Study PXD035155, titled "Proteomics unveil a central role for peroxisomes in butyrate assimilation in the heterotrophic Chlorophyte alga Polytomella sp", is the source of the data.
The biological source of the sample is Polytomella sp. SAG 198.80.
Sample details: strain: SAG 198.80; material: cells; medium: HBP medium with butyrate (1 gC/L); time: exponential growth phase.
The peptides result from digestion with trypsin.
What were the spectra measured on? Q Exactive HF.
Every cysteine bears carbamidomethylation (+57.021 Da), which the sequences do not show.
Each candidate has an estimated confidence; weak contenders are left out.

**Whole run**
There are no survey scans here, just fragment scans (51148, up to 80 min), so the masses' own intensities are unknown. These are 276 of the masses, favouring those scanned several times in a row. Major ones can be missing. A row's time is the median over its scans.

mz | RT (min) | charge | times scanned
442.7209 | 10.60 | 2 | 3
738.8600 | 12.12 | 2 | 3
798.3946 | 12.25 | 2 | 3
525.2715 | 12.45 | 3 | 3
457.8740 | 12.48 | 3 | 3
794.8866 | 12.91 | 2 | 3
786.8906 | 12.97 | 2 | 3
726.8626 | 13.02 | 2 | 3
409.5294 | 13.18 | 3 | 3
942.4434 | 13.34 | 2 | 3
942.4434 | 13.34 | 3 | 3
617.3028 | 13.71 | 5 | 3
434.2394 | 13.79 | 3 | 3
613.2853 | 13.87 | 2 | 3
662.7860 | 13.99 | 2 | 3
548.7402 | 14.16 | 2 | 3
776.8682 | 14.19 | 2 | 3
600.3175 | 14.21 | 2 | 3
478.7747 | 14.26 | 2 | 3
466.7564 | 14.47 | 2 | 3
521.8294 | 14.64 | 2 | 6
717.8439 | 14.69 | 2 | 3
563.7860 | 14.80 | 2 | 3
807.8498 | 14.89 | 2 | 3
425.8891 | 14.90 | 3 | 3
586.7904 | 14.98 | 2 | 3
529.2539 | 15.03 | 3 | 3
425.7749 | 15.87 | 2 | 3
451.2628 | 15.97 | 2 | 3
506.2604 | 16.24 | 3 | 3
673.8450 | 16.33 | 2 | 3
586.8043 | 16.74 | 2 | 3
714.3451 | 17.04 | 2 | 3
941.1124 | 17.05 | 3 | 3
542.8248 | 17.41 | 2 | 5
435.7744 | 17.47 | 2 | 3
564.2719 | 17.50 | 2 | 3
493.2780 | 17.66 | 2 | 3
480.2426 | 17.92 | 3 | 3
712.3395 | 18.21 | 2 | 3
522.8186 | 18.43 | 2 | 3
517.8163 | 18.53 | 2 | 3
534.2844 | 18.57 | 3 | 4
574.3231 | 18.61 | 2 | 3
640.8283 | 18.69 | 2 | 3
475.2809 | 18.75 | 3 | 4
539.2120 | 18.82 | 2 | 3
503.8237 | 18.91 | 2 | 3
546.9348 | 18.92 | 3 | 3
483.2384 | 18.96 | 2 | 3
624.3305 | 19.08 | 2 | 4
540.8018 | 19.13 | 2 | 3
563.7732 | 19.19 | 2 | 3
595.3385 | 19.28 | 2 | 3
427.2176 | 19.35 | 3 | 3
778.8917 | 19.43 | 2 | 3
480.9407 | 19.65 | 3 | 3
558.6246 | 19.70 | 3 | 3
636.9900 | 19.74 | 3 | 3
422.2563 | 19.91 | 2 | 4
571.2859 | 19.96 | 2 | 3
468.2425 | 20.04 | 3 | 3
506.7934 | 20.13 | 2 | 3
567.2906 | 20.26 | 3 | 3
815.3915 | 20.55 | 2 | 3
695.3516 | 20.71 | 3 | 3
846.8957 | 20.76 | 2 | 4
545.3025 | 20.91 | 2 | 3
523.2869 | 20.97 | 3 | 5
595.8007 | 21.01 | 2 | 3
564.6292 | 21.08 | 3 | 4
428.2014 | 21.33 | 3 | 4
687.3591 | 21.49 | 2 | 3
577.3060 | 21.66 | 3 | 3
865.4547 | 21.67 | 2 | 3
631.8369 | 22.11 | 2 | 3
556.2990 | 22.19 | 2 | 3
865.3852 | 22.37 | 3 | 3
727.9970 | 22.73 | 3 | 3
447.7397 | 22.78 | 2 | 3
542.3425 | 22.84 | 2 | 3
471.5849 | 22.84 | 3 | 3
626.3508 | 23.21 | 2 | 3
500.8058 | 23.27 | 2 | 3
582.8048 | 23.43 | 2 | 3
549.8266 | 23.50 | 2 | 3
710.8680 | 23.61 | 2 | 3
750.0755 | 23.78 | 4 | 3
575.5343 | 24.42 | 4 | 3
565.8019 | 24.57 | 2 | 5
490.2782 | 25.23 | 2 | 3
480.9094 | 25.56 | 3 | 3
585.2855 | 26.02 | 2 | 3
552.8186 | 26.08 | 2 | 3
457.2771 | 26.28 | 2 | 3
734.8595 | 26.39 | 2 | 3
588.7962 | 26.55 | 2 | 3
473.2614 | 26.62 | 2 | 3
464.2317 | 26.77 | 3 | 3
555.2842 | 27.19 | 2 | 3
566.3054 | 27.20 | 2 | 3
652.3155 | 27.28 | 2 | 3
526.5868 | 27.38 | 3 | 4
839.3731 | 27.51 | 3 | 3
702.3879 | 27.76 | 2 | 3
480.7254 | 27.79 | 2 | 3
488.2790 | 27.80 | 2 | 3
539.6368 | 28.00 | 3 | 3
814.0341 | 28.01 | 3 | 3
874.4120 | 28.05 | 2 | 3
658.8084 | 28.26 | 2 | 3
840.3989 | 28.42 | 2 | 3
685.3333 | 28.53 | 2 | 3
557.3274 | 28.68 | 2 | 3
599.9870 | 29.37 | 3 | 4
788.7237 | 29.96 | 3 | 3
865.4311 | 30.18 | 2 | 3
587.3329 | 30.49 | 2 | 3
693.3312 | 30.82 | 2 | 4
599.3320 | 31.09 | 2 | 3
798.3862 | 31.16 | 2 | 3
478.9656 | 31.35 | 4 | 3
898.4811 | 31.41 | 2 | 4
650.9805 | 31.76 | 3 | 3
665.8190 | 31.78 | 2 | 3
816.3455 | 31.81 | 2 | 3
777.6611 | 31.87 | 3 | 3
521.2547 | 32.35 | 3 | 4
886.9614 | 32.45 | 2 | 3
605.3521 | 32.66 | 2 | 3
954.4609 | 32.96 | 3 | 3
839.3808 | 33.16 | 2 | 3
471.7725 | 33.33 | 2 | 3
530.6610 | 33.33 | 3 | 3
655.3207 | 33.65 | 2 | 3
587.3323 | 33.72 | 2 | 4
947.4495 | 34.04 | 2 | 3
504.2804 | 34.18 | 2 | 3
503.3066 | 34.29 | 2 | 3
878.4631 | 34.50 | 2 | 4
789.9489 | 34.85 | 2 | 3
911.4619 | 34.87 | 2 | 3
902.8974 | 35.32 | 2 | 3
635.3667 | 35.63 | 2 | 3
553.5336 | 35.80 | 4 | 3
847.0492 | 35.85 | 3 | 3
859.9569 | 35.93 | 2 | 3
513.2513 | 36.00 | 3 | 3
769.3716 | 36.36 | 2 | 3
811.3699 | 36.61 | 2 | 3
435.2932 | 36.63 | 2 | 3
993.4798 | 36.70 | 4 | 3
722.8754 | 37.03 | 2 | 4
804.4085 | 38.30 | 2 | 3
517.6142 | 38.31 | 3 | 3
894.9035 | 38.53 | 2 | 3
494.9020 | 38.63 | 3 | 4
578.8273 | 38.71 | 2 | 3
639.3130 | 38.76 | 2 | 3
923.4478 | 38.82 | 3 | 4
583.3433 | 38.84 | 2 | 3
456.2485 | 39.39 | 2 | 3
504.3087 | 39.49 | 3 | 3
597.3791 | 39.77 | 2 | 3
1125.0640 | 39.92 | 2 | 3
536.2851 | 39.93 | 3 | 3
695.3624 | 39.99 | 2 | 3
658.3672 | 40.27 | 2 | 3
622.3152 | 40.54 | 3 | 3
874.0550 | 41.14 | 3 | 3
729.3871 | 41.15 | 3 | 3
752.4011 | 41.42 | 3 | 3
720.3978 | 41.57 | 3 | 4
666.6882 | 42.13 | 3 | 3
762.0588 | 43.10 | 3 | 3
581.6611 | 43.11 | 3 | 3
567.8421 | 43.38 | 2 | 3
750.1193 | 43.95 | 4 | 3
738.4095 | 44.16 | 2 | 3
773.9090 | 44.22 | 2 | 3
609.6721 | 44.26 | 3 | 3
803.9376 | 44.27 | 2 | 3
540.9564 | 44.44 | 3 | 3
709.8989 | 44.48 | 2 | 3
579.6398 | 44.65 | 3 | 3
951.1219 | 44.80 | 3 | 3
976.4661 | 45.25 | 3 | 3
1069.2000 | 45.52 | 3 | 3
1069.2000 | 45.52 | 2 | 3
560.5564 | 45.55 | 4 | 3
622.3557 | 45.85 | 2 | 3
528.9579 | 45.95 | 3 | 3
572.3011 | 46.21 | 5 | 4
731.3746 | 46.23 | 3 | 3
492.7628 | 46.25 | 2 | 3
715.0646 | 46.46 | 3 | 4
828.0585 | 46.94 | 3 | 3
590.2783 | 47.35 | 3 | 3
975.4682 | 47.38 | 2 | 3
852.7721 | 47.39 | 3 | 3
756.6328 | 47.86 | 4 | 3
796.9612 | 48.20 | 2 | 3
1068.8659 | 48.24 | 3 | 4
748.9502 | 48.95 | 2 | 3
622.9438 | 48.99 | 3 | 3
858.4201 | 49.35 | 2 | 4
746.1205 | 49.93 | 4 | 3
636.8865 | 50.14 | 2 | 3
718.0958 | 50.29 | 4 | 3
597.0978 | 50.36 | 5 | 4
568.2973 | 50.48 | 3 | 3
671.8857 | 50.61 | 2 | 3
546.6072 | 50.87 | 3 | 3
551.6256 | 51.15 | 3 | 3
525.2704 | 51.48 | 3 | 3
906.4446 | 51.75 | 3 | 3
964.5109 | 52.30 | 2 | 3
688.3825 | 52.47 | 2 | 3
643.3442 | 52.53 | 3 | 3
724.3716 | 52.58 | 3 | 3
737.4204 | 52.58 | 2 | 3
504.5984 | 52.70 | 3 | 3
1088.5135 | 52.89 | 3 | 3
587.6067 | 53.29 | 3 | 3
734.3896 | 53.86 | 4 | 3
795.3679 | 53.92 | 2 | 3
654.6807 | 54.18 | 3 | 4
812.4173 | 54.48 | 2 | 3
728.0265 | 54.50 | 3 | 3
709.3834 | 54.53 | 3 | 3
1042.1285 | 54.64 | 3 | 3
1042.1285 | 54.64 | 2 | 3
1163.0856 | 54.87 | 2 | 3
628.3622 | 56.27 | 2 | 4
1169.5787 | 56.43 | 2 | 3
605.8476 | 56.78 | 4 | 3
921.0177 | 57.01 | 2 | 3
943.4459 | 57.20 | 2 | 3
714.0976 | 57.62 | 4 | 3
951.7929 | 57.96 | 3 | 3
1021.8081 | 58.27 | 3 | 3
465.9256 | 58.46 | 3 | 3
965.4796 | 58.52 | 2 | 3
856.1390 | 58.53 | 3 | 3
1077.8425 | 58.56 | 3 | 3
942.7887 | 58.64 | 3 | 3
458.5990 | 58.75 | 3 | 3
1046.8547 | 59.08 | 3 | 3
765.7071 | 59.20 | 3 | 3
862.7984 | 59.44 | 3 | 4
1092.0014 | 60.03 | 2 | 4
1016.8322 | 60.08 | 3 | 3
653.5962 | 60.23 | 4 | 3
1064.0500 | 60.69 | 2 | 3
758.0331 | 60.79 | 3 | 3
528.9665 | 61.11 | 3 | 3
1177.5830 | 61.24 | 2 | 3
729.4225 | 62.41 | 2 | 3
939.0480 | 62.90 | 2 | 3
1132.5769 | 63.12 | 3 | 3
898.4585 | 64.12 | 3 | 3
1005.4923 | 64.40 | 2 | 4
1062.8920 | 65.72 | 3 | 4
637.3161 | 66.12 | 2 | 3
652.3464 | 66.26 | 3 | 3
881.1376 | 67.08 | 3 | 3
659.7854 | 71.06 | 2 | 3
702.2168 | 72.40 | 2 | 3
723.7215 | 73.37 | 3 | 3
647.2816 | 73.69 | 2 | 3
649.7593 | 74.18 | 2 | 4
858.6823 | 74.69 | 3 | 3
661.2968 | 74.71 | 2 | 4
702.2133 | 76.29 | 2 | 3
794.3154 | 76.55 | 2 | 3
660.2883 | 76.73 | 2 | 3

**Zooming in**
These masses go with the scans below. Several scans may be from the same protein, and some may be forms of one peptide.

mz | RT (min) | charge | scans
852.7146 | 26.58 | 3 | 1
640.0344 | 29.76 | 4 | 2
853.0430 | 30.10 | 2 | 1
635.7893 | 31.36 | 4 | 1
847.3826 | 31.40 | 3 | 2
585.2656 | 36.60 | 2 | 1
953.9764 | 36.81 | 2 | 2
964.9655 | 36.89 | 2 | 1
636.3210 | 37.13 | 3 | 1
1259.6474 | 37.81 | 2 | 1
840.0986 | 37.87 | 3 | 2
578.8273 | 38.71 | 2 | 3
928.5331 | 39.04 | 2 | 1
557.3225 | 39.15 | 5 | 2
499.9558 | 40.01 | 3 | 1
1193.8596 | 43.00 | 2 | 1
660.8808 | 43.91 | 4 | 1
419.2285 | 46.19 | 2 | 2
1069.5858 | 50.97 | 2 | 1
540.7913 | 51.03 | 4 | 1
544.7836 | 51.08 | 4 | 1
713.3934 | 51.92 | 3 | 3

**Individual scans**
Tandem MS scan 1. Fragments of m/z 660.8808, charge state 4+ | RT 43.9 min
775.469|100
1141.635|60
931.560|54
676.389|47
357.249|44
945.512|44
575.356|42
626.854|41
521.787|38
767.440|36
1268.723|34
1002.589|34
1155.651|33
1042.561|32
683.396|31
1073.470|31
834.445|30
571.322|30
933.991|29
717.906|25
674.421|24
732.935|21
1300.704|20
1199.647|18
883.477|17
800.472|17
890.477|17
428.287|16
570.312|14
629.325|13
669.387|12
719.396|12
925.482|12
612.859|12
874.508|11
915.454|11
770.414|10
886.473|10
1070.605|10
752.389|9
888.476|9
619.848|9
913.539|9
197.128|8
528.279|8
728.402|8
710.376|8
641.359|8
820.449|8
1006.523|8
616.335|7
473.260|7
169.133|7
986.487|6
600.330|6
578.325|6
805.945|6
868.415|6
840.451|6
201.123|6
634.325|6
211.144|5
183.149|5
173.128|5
Fragment matches:
mz,ion
357.249,y3+ +PLK
428.287,y4+ +A
575.356,y5+ +F
674.421,y6+ +V
775.469,y7+ +T
931.560,y9+ +GV
1002.589,y10+ +A
197.128,b2+ +VP
1155.651,b11+
578.325,b11++
626.854,b12++ +P
683.396,b13++ +L
805.945,y16-NH3++
169.133,a2+
Interpretation: VPPTLK(me)PEHAAPLLCAGVTVFAPLK (outside chance); VPPTLKPE(me)HAAPLLCAGVTVFAPLK (outside chance)
Same sequence; the site is what is uncertain.

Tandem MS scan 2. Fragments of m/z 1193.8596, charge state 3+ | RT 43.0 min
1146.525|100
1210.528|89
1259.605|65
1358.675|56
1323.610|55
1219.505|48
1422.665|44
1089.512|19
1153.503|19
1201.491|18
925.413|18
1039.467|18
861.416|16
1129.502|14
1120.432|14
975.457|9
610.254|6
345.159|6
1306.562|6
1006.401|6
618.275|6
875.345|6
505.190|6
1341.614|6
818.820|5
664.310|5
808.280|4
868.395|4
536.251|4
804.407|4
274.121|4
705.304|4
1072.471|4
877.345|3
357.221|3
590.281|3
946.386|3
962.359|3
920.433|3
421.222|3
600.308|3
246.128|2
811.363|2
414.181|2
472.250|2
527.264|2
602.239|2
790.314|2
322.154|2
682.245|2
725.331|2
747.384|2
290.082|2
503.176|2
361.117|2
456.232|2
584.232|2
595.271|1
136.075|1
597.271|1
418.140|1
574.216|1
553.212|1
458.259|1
Fragment matches:
mz,ion
322.154,y2+ +M(ox)R
421.222,y3+ +V
536.251,y4+ +D
664.310,y5+ +Q
811.363,y6+ +F
868.395,y7+ +G
925.413,y8+ +G
1039.467,y9+ +N
1153.503,y10+ +N
1210.528,y11+ +G
1323.610,y12+ +L
1422.665,y13+ +V
274.121,b2+ +CL
345.159,b3+ +A
505.190,b4+ +C
618.275,b5+ +L
705.304,b6+ +S
877.345,b8+ +GD
1006.401,b9+ +E
1120.432,b10+ +N
1219.505,b11+ +V
357.221,y3-CH4SO+
472.250,y4-CH4SO+
600.308,y5-CH4SO+
861.416,y8-CH4SO+
975.457,y9-CH4SO+
1089.512,y10-CH4SO+
1146.525,y11-CH4SO+
1259.605,y12-CH4SO+
1306.562,y12-NH3+
1358.675,y13-CH4SO+
1201.491,b11-H2O+
246.128,a2+
590.281,a5+
290.082,internal-CE
361.117,internal-CEA
418.140,internal-CEAG
136.075,Imm-Y
Interpretation: CLACLSGDENVCEAGYTGSIVLGNNGGFQDVM(ox)R (secure)

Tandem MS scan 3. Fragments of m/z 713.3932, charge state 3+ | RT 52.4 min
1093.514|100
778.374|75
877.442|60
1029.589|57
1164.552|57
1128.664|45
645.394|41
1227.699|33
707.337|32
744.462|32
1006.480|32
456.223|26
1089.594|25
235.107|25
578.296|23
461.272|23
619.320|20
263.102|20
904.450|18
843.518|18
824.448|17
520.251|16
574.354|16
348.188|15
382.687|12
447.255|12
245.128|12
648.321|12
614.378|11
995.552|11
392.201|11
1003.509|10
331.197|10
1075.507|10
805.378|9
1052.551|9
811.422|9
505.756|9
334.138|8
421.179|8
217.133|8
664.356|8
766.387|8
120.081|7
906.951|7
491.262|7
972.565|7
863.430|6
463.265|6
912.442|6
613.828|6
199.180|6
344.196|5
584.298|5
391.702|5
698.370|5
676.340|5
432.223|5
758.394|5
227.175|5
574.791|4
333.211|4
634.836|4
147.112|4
Fragment matches:
mz,ion
147.112,y1+ +K
333.211,y3+ +SV
461.272,y5+ +GA
574.354,y6+ +I
645.394,y7+ +A
744.462,y8+ +V
843.518,y9+ +V
972.565,y10+ +E
1029.589,y11+ +G
1128.664,y12+ +V
614.378,y13++ +V
824.448,y17++
245.128,b2+ +FP
392.201,b3+ +F
491.262,b4+ +V
391.702,b7++ +PGH
456.223,b8++ +E
505.756,b9++ +V
648.321,b12++ +VGE
574.791,b11-H2O++
217.133,a2+
463.265,a4+
344.196,internal-PFV
421.179,internal-PGHE
520.251,internal-PGHEV
619.320,internal-PGHEVV
120.081,Imm-F
Interpretation: FPFVPGHEVVGEVVAIGASVK (secure)

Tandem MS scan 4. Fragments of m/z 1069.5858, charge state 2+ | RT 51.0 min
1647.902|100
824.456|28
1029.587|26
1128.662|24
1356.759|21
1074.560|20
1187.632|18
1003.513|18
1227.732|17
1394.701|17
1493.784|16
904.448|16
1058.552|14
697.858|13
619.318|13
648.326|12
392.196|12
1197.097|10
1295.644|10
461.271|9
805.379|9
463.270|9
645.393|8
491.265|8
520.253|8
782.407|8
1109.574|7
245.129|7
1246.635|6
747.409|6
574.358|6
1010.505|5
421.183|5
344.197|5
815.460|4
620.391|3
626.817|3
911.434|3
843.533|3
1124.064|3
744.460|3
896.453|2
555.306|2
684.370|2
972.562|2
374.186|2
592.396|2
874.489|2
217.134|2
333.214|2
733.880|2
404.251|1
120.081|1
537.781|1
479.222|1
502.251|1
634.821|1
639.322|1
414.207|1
The same neutral mass as scan 3, in a different charge state. Recurring here: that scan's y6+, y7+, y8+, y9+, y10+, y11+, y12+ and y17++.
Fragment matches:
mz,ion
333.214,y3+ +SVK
404.251,y4+ +A
461.271,y5+ +G
574.358,y6+ +I
645.393,y7+ +A
744.460,y8+ +V
843.533,y9+ +V
972.562,y10+ +E
1029.587,y11+ +G
1128.662,y12+ +V
1227.732,y13+ +V
1356.759,y14+ +E
747.409,y15++ +H
1647.902,y17+ +PG
824.456,y17++
245.129,b2+ +FP
392.196,b3+ +F
491.265,b4+ +V
782.407,b7+ +PGH
911.434,b8+ +E
1010.505,b9+ +V
1109.574,b10+ +V
1295.644,b12+ +GE
648.326,b12++
1394.701,b13+ +V
697.858,b13++
1493.784,b14+ +V
815.460,y17-H2O++
374.186,b3-H2O+
639.322,b12-H2O++
217.134,a2+
463.270,a4+
344.197,internal-PFV
421.183,internal-PGHE
520.253,internal-PGHEV
619.318,internal-PGHEVV
120.081,Imm-F
Interpretation: FPFVPGHEVVGEVVAIGASVK (secure)

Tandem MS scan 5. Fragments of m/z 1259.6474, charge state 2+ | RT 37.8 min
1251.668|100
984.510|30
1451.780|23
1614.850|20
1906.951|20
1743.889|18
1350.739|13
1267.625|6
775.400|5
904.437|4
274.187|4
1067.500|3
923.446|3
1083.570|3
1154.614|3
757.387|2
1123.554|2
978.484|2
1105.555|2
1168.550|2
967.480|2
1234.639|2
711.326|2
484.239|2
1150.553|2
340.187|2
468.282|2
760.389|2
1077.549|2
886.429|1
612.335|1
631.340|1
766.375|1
Fragment matches:
mz,ion
274.187,y2+ +VR
631.340,y5+ +EID
984.510,y9+
1083.570,y10+ +V
1154.614,y11+ +A
1251.668,y12+ +P
1350.739,y13+ +V
1451.780,y14+ +T
1614.850,y15+ +Y
1743.889,y16+ +E
1906.951,y17+ +Y
484.239,b5+
612.335,b6+ +K
775.400,b7+ +Y
904.437,b8+ +E
1067.500,b9+ +Y
1168.550,b10+ +T
1267.625,b11+ +V
967.480,y9-NH3+
1234.639,y12-NH3+
757.387,b7-H2O+
886.429,b8-H2O+
340.187,internal-PLE
468.282,internal-PLEK
760.389,internal-PLEKYE
Interpretation: GSPLEKYEYTVPAVPGAQEIDVR (secure)

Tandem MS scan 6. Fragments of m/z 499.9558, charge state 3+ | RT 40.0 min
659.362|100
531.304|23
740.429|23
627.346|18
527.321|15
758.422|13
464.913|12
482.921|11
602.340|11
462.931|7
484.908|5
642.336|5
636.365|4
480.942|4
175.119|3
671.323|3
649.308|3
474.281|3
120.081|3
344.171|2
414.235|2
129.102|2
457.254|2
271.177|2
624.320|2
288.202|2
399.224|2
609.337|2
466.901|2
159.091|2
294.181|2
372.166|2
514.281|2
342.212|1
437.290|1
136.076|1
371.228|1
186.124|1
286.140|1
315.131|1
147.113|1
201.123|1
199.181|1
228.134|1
Fragment matches:
mz,ion
175.119,y1+ +R
288.202,y2+ +I
474.281,y3+ +W
531.304,y4+ +G
602.340,y5+ +A
659.362,y6+ +G
758.422,y7+ +V
342.212,b3+ +NVK
627.346,b6+ +IGD
740.429,b7+ +I
271.177,y2-NH3+
457.254,y3-NH3+
514.281,y4-NH3+
642.336,y6-NH3+
437.290,b4-H2O+
609.337,b6-H2O+
186.124,a2+
228.134,internal-VGA
286.140,internal-IGD
372.166,internal-GAGW
399.224,internal-IGDI
414.235,internal-KIGD
159.091,Imm-W
Interpretation: NVKIGDIVGAGWIR (secure)

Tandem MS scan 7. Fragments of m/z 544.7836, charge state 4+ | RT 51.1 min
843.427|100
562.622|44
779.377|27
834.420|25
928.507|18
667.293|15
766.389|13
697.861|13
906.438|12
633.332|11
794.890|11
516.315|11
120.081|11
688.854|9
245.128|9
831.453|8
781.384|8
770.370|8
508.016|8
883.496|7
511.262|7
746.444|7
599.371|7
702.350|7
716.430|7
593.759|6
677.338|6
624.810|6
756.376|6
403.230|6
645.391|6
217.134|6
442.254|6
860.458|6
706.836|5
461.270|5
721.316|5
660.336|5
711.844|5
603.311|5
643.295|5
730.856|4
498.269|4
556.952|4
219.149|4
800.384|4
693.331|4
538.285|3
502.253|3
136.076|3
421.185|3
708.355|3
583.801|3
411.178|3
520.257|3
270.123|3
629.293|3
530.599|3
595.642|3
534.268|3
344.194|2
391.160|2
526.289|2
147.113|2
Relative to scan 3, the neutral mass is about 37.95 Da heavier. Recurring here: scan 3's b2+, y1+, y5+ and y7+. Moved by the same mass, divided by the ion's charge: scan 3's b12++ to 667.293, y17++ to 843.427.
Fragment matches:
mz,ion
147.113,y1+ +K
461.270,y5+
645.391,y7+ +AI
534.268,y11++
697.861,y14++ +EVV
766.389,y15++ +H
511.262,y15+++
843.427,y17++ +PG
562.622,y17+++
595.642,y18+++ +V
508.016,y20++++ +PF
245.128,b2+ +FP
583.801,b11++
667.293,b12++ +E(ca)
688.854,y14-H2O++
834.420,y17-H2O++
217.134,a2+
344.194,internal-PFV
498.269,internal-PFVPG
120.081,Imm-F
Interpretation: FPFVPGHEVVGEVVAIGASVK + a calcium ion in place of two protons (+37.947 Da) (site open) (probable)

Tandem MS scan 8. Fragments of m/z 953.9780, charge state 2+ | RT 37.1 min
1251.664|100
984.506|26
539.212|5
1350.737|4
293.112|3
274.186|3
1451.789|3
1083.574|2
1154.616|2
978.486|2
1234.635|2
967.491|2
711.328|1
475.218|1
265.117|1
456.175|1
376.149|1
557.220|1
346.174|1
Relative to scan 5, this peptide measures about 611.34 Da lighter. Recurring here: that scan's y2+, y9+, y10+, y11+, y12+, y13+ and y14+. Shifted by that mass: scan 5's b10+ to 557.220 (b4+ here).
Fragment matches:
mz,ion
274.186,y2+ +VR
984.506,y9+
1083.574,y10+ +V
1154.616,y11+ +A
1251.664,y12+ +P
1350.737,y13+ +V
1451.789,y14+ +T
293.112,b2+ +YE
456.175,b3+ +Y
557.220,b4+ +T
1234.635,y12-NH3+
539.212,b4-H2O+
265.117,a2+
Interpretation: YEYTVPAVPGAQEIDVR (secure)

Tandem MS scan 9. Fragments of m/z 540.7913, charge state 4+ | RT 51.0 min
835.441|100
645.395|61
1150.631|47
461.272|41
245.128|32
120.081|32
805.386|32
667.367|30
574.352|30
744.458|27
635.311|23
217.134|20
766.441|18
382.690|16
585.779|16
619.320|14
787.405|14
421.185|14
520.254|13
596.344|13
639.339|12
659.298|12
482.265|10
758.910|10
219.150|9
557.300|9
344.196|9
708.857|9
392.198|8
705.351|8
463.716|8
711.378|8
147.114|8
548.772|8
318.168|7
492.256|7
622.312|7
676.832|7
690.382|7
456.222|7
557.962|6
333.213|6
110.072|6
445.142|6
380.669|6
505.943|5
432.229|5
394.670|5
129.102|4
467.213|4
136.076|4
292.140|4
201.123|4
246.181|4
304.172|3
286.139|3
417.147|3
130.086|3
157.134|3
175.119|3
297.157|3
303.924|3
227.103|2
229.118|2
Against scan 3, the neutral mass is about 21.98 Da heavier. The peaks in common include that scan's b3+, b8++, y1+, y3+, y5+, y6+, y7+ and y8+. Shifted by that mass, divided by the ion's charge: scan 3's y12+ to 1150.631, y17++ to 835.441.
Fragment matches:
mz,ion
147.114,y1+ +K
246.181,y2+ +V
333.213,y3+ +S
461.272,y5+ +GA
574.352,y6+ +I
645.395,y7+ +A
744.458,y8+ +V
1150.631,y12+
505.943,y15+++ +HEV
835.441,y17++ +PG
557.300,y17+++
639.339,y19+++ +FV
245.128,b2+ +FP
392.198,b3+ +F
456.222,b8++
708.857,b13++
129.102,y1-H2O+
130.086,y1-NH3+
382.690,b7-H2O++
217.134,a2+
201.123,internal-EV-CO
229.118,internal-EV
292.140,internal-PGH
344.196,internal-PFV
421.185,internal-PGHE
520.254,internal-PGHEV
619.320,internal-PGHEVV
110.072,Imm-H
120.081,Imm-F
Interpretation: FPFVPGHEVVGEVVAIGASVK with a sodium ion in place of a proton (+21.982 Da) (unlocalised) (probable)

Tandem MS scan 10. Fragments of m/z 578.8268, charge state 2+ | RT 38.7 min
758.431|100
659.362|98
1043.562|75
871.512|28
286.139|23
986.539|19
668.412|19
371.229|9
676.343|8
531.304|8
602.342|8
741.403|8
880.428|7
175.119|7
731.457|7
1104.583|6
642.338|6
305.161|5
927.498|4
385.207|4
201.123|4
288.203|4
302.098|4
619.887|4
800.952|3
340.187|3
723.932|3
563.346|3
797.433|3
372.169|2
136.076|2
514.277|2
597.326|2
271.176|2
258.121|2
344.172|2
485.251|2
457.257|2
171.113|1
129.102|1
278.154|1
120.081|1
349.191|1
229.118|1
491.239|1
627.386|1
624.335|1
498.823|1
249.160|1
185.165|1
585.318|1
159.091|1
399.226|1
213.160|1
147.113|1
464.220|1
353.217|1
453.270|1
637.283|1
Against scan 6, this peptide measures about 341.21 Da lighter. Recurring here: scan 6's y1+, y2+, y4+, y5+, y6+ and y7+. Moved by the same mass: that scan's b6+ to 286.139 (b3+ here), b7+ to 399.226 (b4+ here).
Fragment matches:
mz,ion
175.119,y1+ +R
288.203,y2+ +I
531.304,y4+ +GW
602.342,y5+ +A
659.362,y6+ +G
758.431,y7+ +V
871.512,y8+ +I
986.539,y9+ +D
1043.562,y10+ +G
171.113,b2+ +IG
286.139,b3+ +D
399.226,b4+ +I
271.176,y2-NH3+
457.257,y3-NH3+
514.277,y4-NH3+
585.318,y5-NH3+
642.338,y6-NH3+
741.403,y7-NH3+
371.229,a4+
185.165,internal-IV-CO
201.123,internal-DI-CO
213.160,internal-IV
229.118,internal-DI
372.169,internal-GAGW
385.207,internal-GDIV
159.091,Imm-W
Interpretation: IGDIVGAGWIR (secure)

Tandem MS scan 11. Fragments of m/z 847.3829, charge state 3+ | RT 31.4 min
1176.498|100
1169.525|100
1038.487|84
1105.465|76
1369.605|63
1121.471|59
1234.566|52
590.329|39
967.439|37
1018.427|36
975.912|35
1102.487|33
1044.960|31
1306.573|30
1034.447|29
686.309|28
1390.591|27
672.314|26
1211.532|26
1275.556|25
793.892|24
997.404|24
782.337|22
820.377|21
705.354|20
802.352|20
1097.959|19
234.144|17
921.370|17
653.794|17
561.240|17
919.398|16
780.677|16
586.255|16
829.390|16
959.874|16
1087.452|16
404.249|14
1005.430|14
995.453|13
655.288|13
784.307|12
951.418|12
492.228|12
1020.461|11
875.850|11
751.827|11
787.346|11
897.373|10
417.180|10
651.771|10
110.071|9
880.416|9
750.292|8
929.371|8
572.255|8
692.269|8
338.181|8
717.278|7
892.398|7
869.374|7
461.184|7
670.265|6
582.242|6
Fragment matches:
mz,ion
234.144,y2+ +SK
404.249,y4+ +GI
590.329,y5+ +W
705.354,y6+ +D
820.377,y7+ +D
967.439,y8+ +F
1038.487,y9+ +A
1169.525,y10+ +M
1306.573,y11+ +H
653.794,y11++
1044.960,y18++
780.677,y20+++ +HN
338.181,b3+ +VTH
1121.471,b10+
561.240,b10++
1234.566,b11+ +L
686.309,b12++ +H
751.827,b13++ +M
787.346,b14++ +A
975.912,b17++ +FDD
1020.461,y9-H2O+
802.352,y14-H2O++
110.071,Imm-H
Interpretation: VTHNGLCHSDLHMAFDDWGISK (secure)

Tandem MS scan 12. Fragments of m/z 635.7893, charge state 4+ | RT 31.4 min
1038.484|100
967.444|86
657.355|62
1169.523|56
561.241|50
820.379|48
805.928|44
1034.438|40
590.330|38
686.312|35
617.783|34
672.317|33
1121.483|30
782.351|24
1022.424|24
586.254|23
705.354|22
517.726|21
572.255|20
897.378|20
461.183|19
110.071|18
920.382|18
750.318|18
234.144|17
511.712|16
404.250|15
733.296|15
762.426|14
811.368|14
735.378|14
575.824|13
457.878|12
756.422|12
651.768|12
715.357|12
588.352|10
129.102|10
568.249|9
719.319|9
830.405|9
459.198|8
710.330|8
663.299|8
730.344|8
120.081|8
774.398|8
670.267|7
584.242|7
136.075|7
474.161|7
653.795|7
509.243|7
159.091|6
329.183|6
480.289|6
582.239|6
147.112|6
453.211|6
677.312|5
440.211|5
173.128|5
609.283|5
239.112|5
The same neutral mass as scan 11, at another charge and at about the same time. Recurring here: that scan's y4+, y5+, y6+, y7+, y8+, y9+, y10+ and y11++.
Fragment matches:
mz,ion
147.112,y1+ +K
234.144,y2+ +S
404.250,y4+ +GI
590.330,y5+ +W
705.354,y6+ +D
820.379,y7+ +D
967.444,y8+ +F
1038.484,y9+ +A
1169.523,y10+ +M
653.795,y11++ +H
811.368,y14++ +SDL
509.243,b5+
782.351,b7+ +LC
1121.483,b10+ +HSD
561.241,b10++
617.783,b11++ +L
686.312,b12++ +H
457.878,b12+++
129.102,y1-H2O+
677.312,b12-H2O++
173.128,a2+
239.112,internal-TH
474.161,internal-DDWG
110.071,Imm-H
120.081,Imm-F
159.091,Imm-W
Interpretation: VTHNGLCHSDLHMAFDDWGISK (secure)

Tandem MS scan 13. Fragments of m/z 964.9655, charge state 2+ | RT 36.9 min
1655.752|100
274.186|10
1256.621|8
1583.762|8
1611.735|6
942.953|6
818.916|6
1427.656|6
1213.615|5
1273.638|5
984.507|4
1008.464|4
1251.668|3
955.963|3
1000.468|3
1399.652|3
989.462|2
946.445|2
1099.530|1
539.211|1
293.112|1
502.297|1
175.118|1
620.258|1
Fragment matches:
mz,ion
175.118,y1+ +R
274.186,y2+ +V
502.297,y4+ +ID
1273.638,y12+
818.916,y15++ +YTV
293.112,b2+ +YE
1655.752,b15+
989.462,y9-NH3+
1256.621,y12-NH3+
539.211,b4-H2O+
955.963,parent-H2O++
Interpretation: YEYTVPAVPGAQEIDVR, carrying a sodium ion in place of a proton (+21.982 Da) at an undetermined site (uncertain)

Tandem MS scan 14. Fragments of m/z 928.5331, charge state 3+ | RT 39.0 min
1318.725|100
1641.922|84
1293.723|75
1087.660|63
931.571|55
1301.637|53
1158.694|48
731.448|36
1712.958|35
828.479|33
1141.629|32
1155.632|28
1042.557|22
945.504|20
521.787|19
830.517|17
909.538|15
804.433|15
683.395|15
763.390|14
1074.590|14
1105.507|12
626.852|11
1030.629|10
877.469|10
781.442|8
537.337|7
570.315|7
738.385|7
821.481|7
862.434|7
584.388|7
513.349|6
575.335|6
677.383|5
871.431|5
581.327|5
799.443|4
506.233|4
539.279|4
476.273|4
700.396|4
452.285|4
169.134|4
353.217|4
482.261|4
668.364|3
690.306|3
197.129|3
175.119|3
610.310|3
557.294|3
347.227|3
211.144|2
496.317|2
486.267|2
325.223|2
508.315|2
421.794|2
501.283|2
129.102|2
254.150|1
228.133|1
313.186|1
Fragment matches:
mz,ion
175.119,y1+ +R
513.349,y4+ +PLK
584.388,y5+ +A
731.448,y6+ +F
830.517,y7+ +V
931.571,y8+ +T
1030.629,y9+ +V
1087.660,y10+ +G
1158.694,y11+ +A
1318.725,y12+ +C
1641.922,y15+ +PLL
821.481,y15++
1712.958,y16+ +A
1293.723,y24++
197.129,b2+ +VP
508.315,b5+ +PTL
1141.629,b11+
496.317,y4-NH3+
804.433,b15-NH3++
169.134,a2+
211.144,internal-PL
228.133,internal-AGV
353.217,internal-AAPL
506.233,internal-PEHAA
537.337,internal-PPTLK
Interpretation: VPPTLKPEHAAPLLCAGVTVFAPLKR at M+1 (secure)

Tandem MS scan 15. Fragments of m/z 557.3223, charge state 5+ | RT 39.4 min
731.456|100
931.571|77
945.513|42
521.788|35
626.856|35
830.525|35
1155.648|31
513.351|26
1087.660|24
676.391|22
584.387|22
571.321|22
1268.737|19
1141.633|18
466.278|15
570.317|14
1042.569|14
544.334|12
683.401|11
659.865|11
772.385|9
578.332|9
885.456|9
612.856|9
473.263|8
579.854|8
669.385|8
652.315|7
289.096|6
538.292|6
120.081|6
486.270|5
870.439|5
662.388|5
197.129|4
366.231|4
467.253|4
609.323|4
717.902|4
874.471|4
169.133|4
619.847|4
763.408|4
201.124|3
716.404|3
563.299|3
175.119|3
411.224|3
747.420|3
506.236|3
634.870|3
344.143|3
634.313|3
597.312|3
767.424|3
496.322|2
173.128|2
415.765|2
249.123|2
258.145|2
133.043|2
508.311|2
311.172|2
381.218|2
Fragment matches:
mz,ion
175.119,y1+ +R
513.351,y4+ +PLK
584.387,y5+ +A
731.456,y6+ +F
366.231,y6++
830.525,y7+ +V
415.765,y7++
931.571,y8+ +T
1087.660,y10+ +GV
544.334,y10++
579.854,y11++ +A
659.865,y12++ +C
716.404,y13++ +L
197.129,b2+ +VP
508.311,b5+ +PTL
1141.633,b11+
571.321,b11++
381.218,b11+++
619.847,b12++ +P
676.391,b13++ +L
496.322,y4-NH3+
169.133,a2+
173.128,internal-VT-CO
201.124,internal-VT
258.145,internal-GVT
289.096,internal-CAG
506.236,internal-PEHAA
120.081,Imm-F
133.043,Imm-C(cam)
Interpretation: VPPTLKPEHAAPLLCAGVTVFAPLKR (secure)

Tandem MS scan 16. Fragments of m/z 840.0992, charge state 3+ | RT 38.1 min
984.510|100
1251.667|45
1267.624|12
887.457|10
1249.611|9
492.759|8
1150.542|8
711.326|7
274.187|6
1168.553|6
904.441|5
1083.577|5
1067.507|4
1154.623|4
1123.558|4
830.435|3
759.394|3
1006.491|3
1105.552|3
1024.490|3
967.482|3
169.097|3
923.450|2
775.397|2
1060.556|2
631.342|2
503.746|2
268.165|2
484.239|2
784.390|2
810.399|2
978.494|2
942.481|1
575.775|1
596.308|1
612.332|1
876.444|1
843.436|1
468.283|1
Same neutral mass as scan 5, at another charge and at about the same time. Recurring here: scan 5's b10+, b11+, y2+, y5+, y9+, y10+, y11+ and y12+.
Fragment matches:
mz,ion
274.187,y2+ +VR
631.342,y5+ +EID
759.394,y6+ +Q
830.435,y7+ +A
887.457,y8+ +G
984.510,y9+ +P
492.759,y9++
1083.577,y10+ +V
1154.623,y11+ +A
1251.667,y12+ +P
484.239,b5+
612.332,b6+ +K
775.397,b7+ +Y
904.441,b8+ +E
1067.507,b9+ +Y
1168.553,b10+ +T
1267.624,b11+ +V
967.482,y9-NH3+
1150.542,b10-H2O+
575.775,b10-H2O++
1249.611,b11-H2O+
876.444,a8+
169.097,internal-PA
268.165,internal-VPA
468.283,internal-PLEK
596.308,internal-PGAQEI
Interpretation: GSPLEKYEYTVPAVPGAQEIDVR (secure)

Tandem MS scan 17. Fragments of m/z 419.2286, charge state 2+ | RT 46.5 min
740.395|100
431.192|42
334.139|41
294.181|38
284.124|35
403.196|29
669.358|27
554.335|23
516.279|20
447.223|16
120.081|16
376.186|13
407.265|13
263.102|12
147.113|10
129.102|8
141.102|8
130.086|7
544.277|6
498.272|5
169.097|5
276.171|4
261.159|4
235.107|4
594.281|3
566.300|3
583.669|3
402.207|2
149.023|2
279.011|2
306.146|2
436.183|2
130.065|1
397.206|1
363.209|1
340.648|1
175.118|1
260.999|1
Fragment matches:
mz,ion
147.113,y1+ +K
294.181,y2+ +F
407.265,y3+ +L
554.335,y4+ +F
669.358,y5+ +D
740.395,y6+ +A
169.097,b2+ +PA
284.124,b3+ +D
431.192,b4+ +F
544.277,b5+ +L
129.102,y1-H2O+
130.086,y1-NH3+
276.171,y2-H2O+
141.102,a2+
403.196,a4+
516.279,a5+
235.107,internal-DF-CO
261.159,internal-FL
263.102,internal-DF
334.139,internal-ADF
376.186,internal-DFL
447.223,internal-ADFL
120.081,Imm-F
Interpretation: PADFLFK (secure)

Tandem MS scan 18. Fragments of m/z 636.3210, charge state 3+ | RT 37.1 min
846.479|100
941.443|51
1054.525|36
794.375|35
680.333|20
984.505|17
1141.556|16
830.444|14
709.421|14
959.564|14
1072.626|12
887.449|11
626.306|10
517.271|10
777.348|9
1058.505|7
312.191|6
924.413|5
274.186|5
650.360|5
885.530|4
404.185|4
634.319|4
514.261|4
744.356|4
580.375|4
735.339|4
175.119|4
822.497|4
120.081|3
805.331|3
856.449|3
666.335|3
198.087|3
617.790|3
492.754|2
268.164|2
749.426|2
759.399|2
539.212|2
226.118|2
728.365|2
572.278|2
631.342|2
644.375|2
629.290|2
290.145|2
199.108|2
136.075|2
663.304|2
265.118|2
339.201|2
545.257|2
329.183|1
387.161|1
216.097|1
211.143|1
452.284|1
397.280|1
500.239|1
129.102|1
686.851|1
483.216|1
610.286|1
Against scan 16, the neutral mass is about 611.33 Da lighter. Recurring here: that scan's y2+, y5+, y6+, y7+, y8+, y9+ and y9++.
Fragment matches:
mz,ion
175.119,y1+ +R
274.186,y2+ +V
631.342,y5+ +EID
759.399,y6+ +Q
830.444,y7+ +A
887.449,y8+ +G
984.505,y9+ +P
492.754,y9++
539.212,b4-H2O+
735.339,b6-H2O+
265.118,a2+
136.075,Imm-Y
Interpretation: YEYTVPAVPGAQEIDVR (probable)

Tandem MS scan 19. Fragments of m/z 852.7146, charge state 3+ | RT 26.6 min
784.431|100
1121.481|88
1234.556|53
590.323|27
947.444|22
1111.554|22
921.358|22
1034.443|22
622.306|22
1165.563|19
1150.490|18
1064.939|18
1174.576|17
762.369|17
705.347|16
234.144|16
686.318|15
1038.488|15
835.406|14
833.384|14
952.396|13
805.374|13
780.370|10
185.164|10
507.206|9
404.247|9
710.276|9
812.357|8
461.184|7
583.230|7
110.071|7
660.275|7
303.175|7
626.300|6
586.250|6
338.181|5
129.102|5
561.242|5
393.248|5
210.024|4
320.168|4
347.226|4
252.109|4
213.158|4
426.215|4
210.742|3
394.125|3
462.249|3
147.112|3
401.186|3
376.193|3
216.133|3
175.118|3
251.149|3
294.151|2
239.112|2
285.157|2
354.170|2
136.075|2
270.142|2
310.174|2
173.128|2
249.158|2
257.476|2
Against scan 12, this peptide measures about 15.99 Da heavier. Shared peaks include scan 12's b10++, b12++, y1+, y2+, y4+, y5+, y6+ and y9+.
Fragment matches:
mz,ion
147.112,y1+ +K
234.144,y2+ +S
347.226,y3+ +I
404.247,y4+ +G
590.323,y5+ +W
705.347,y6+ +D
1038.488,y9+ +AFD
338.181,b3+ +VTH
1121.481,b10+
561.242,b10++
1234.556,b11+ +L
686.318,b12++ +H
129.102,y1-H2O+
216.133,y2-H2O+
320.168,b3-H2O+
173.128,a2+
285.157,internal-NGL
110.071,Imm-H
Interpretation: VTHNGLCHSDLHM(ox)AFDDWGISK (secure)

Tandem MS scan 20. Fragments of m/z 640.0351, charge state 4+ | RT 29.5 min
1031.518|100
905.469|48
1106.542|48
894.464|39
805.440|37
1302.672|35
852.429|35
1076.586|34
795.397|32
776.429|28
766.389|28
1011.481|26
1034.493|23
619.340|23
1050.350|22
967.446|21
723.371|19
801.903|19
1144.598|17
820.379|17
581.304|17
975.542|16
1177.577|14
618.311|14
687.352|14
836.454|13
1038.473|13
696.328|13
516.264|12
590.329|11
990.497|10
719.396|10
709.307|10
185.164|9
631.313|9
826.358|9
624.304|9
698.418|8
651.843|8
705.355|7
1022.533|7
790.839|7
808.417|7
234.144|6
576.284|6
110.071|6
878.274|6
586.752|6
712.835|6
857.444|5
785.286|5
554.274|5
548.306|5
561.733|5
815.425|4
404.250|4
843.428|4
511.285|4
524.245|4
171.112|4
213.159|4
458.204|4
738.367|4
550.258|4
Against scan 19, this peptide measures about 0.99 Da heavier. Shared peaks include scan 19's y2+, y4+, y5+, y6+ and y9+. Shifted by that mass, divided by the ion's charge: scan 19's b10++ to 561.733.
Fragment matches:
mz,ion
234.144,y2+ +SK
404.250,y4+ +GI
590.329,y5+ +W
705.355,y6+ +D
820.379,y7+ +D
967.446,y8+ +F
1038.473,y9+ +A
561.733,b10++
458.204,b12+++ +LH
687.352,y6-H2O+
110.071,Imm-H
Interpretation: VTHN(deam)GLCHSDLHM(ox)AFDDWGISK (favoured)

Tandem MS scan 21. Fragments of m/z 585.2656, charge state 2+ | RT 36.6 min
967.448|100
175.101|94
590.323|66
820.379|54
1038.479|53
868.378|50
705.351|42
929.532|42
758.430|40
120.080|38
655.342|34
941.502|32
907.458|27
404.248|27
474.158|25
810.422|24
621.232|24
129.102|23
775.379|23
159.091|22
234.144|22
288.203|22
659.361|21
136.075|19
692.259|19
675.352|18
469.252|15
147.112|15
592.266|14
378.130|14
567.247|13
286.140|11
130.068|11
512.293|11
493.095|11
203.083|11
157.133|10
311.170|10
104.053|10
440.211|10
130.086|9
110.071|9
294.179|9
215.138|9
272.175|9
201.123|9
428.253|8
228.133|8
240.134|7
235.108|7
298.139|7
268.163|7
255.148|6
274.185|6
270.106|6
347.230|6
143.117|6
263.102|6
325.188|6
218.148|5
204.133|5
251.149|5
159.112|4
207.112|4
Against scan 11, the neutral mass is about 1370.61 Da lighter. The peaks in common include scan 11's y2+, y4+, y5+, y6+, y7+, y8+ and y9+.
Fragment matches:
mz,ion
147.112,y1+ +K
234.144,y2+ +S
347.230,y3+ +I
404.248,y4+ +G
590.323,y5+ +W
705.351,y6+ +D
820.379,y7+ +D
967.448,y8+ +F
1038.479,y9+ +A
203.083,b2+ +MA
129.102,y1-H2O+
130.086,y1-NH3+
378.130,internal-FDD
474.158,internal-DDWG
104.053,Imm-M
120.080,Imm-F
159.091,Imm-W
Interpretation: MAFDDWGISK (secure)

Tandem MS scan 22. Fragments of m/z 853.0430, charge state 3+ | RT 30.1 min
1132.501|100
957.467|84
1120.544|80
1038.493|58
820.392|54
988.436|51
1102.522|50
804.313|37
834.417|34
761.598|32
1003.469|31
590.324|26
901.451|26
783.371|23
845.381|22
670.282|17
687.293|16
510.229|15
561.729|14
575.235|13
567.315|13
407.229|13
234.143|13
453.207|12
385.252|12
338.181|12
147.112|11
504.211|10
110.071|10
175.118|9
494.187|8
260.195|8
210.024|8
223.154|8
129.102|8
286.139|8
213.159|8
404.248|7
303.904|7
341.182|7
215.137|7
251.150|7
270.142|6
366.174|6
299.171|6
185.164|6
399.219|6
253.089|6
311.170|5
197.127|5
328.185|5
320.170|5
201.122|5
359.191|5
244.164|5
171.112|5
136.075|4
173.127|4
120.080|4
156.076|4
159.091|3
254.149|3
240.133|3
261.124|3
Relative to scan 19, this peptide measures about 0.99 Da heavier. Recurring here: scan 19's b3+, y1+, y2+, y4+, y5+ and y9+. Shifted by that mass, divided by the ion's charge: scan 19's b10++ to 561.729.
Fragment matches:
mz,ion
147.112,y1+ +K
234.143,y2+ +S
404.248,y4+ +GI
590.324,y5+ +W
1038.493,y9+
201.122,b2+ +VT
338.181,b3+ +H
453.207,b4+ +N(deam)
510.229,b5+ +G
561.729,b10++
129.102,y1-H2O+
320.170,b3-H2O+
173.127,a2+
286.139,internal-N(deam)GL
366.174,internal-DLH
110.071,Imm-H
120.080,Imm-F
159.091,Imm-W
Interpretation: VTHN(deam)GLCHSDLHM(ox)AFDDWGISK (secure)

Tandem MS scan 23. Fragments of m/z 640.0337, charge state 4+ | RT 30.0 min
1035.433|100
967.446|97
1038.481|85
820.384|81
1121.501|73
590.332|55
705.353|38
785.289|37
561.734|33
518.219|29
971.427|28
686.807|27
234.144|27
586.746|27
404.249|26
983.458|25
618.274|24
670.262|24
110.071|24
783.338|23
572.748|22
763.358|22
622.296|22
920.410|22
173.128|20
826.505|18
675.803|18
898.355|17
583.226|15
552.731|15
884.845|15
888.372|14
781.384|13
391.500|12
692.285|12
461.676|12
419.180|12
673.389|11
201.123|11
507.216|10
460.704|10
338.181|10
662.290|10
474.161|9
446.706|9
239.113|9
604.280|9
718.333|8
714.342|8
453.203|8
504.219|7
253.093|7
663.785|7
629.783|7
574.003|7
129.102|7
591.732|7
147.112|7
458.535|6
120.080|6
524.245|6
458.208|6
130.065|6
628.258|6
Same neutral mass as scan 22, in a different charge state and at about the same time. Recurring here: that scan's b3+, b4+, b10++, y1+, y2+, y4+, y5+ and y9+.
Fragment matches:
mz,ion
147.112,y1+ +K
234.144,y2+ +S
404.249,y4+ +GI
590.332,y5+ +W
705.353,y6+ +D
820.384,y7+ +D
967.446,y8+ +F
1038.481,y9+ +A
718.333,y12++ +LHM(ox)
201.123,b2+ +VT
338.181,b3+ +H
453.203,b4+ +N(deam)
783.338,b7+ +GLC
920.410,b8+ +H
460.704,b8++
504.219,b9++ +S
561.734,b10++ +D
618.274,b11++ +L
686.807,b12++ +H
458.208,b12+++
507.216,b13+++ +M(ox)
129.102,y1-H2O+
552.731,b10-H2O++
173.128,a2+
239.113,internal-TH
253.093,internal-HN(deam)
474.161,internal-DDWG
110.071,Imm-H
120.080,Imm-F
Interpretation: VTHN(deam)GLCHSDLHM(ox)AFDDWGISK (probable)

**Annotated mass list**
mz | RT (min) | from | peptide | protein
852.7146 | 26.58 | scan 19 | VTHNGLCHSDLHM(ox)AFDDWGISK | Enoyl reductase (ER) domain-containing protein (A0A7S0VAU5)
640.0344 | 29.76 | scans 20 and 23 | VTHN(deam)GLCHSDLHM(ox)AFDDWGISK | Enoyl reductase (ER) domain-containing protein (A0A7S0VAU5)
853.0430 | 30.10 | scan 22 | VTHN(deam)GLCHSDLHM(ox)AFDDWGISK | Enoyl reductase (ER) domain-containing protein (A0A7S0VAU5)
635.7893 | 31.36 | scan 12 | VTHNGLCHSDLHMAFDDWGISK | Enoyl reductase (ER) domain-containing protein (A0A7S0VAU5)
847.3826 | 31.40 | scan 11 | VTHNGLCHSDLHMAFDDWGISK | Enoyl reductase (ER) domain-containing protein (A0A7S0VAU5)
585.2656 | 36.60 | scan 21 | MAFDDWGISK | Enoyl reductase (ER) domain-containing protein (A0A7S0VAU5)
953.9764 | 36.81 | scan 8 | YEYTVPAVPGAQEIDVR | Enoyl reductase (ER) domain-containing protein (A0A7S0VAU5)
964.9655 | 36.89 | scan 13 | YEYTVPAVPGAQEIDVR + a sodium ion in place of a proton (+21.982 Da) (site open) (only a guess) | Enoyl reductase (ER) domain-containing protein (A0A7S0VAU5), if the peptide is right
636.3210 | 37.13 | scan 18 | YEYTVPAVPGAQEIDVR | Enoyl reductase (ER) domain-containing protein (A0A7S0VAU5)
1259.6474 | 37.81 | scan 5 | GSPLEKYEYTVPAVPGAQEIDVR | Enoyl reductase (ER) domain-containing protein (A0A7S0VAU5)
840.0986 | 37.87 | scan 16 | GSPLEKYEYTVPAVPGAQEIDVR | Enoyl reductase (ER) domain-containing protein (A0A7S0VAU5)
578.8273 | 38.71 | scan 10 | IGDIVGAGWIR | Enoyl reductase (ER) domain-containing protein (A0A7S0VAU5)
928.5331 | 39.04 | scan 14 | VPPTLKPEHAAPLLCAGVTVFAPLKR at M+1 | Enoyl reductase (ER) domain-containing protein (A0A7S0VAU5)
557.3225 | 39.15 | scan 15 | VPPTLKPEHAAPLLCAGVTVFAPLKR | Enoyl reductase (ER) domain-containing protein (A0A7S0VAU5)
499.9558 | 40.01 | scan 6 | NVKIGDIVGAGWIR | Enoyl reductase (ER) domain-containing protein (A0A7S0VAU5)
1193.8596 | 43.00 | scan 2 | CLACLSGDENVCEAGYTGSIVLGNNGGFQDVM(ox)R | Enoyl reductase (ER) domain-containing protein (A0A7S0VAU5)
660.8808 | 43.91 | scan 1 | VPPTLK(me)PEHAAPLLCAGVTVFAPLK (only a guess) | Enoyl reductase (ER) domain-containing protein (A0A7S0VAU5), if the peptide is right
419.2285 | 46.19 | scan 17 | PADFLFK | Enoyl reductase (ER) domain-containing protein (A0A7S0VAU5)
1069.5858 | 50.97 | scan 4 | FPFVPGHEVVGEVVAIGASVK | Enoyl reductase (ER) domain-containing protein (A0A7S0VAU5)
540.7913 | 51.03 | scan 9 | FPFVPGHEVVGEVVAIGASVK with a sodium ion in place of a proton (+21.982 Da); the site is not settled | Enoyl reductase (ER) domain-containing protein (A0A7S0VAU5)
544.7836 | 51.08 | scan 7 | FPFVPGHEVVGEVVAIGASVK, carrying a calcium ion in place of two protons (+37.947 Da) at an undetermined site | Enoyl reductase (ER) domain-containing protein (A0A7S0VAU5)
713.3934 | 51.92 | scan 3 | FPFVPGHEVVGEVVAIGASVK | Enoyl reductase (ER) domain-containing protein (A0A7S0VAU5)

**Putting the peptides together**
- Scans 2, 3, 4, 5, 6, 7, 8, 9, 10, 11, 12, 14, 15, 16, 17, 18, 19, 21, 22 and 23: 10 peptides of Enoyl reductase (ER) domain-containing protein (PPAR00522_LOCUS15430, A0A7S0VAU5, Polytomella parva). These scans cover residues 92-171, 177-209 and 211-243 of its 425 residues. Scans 1, 13 and 20 may belong here too.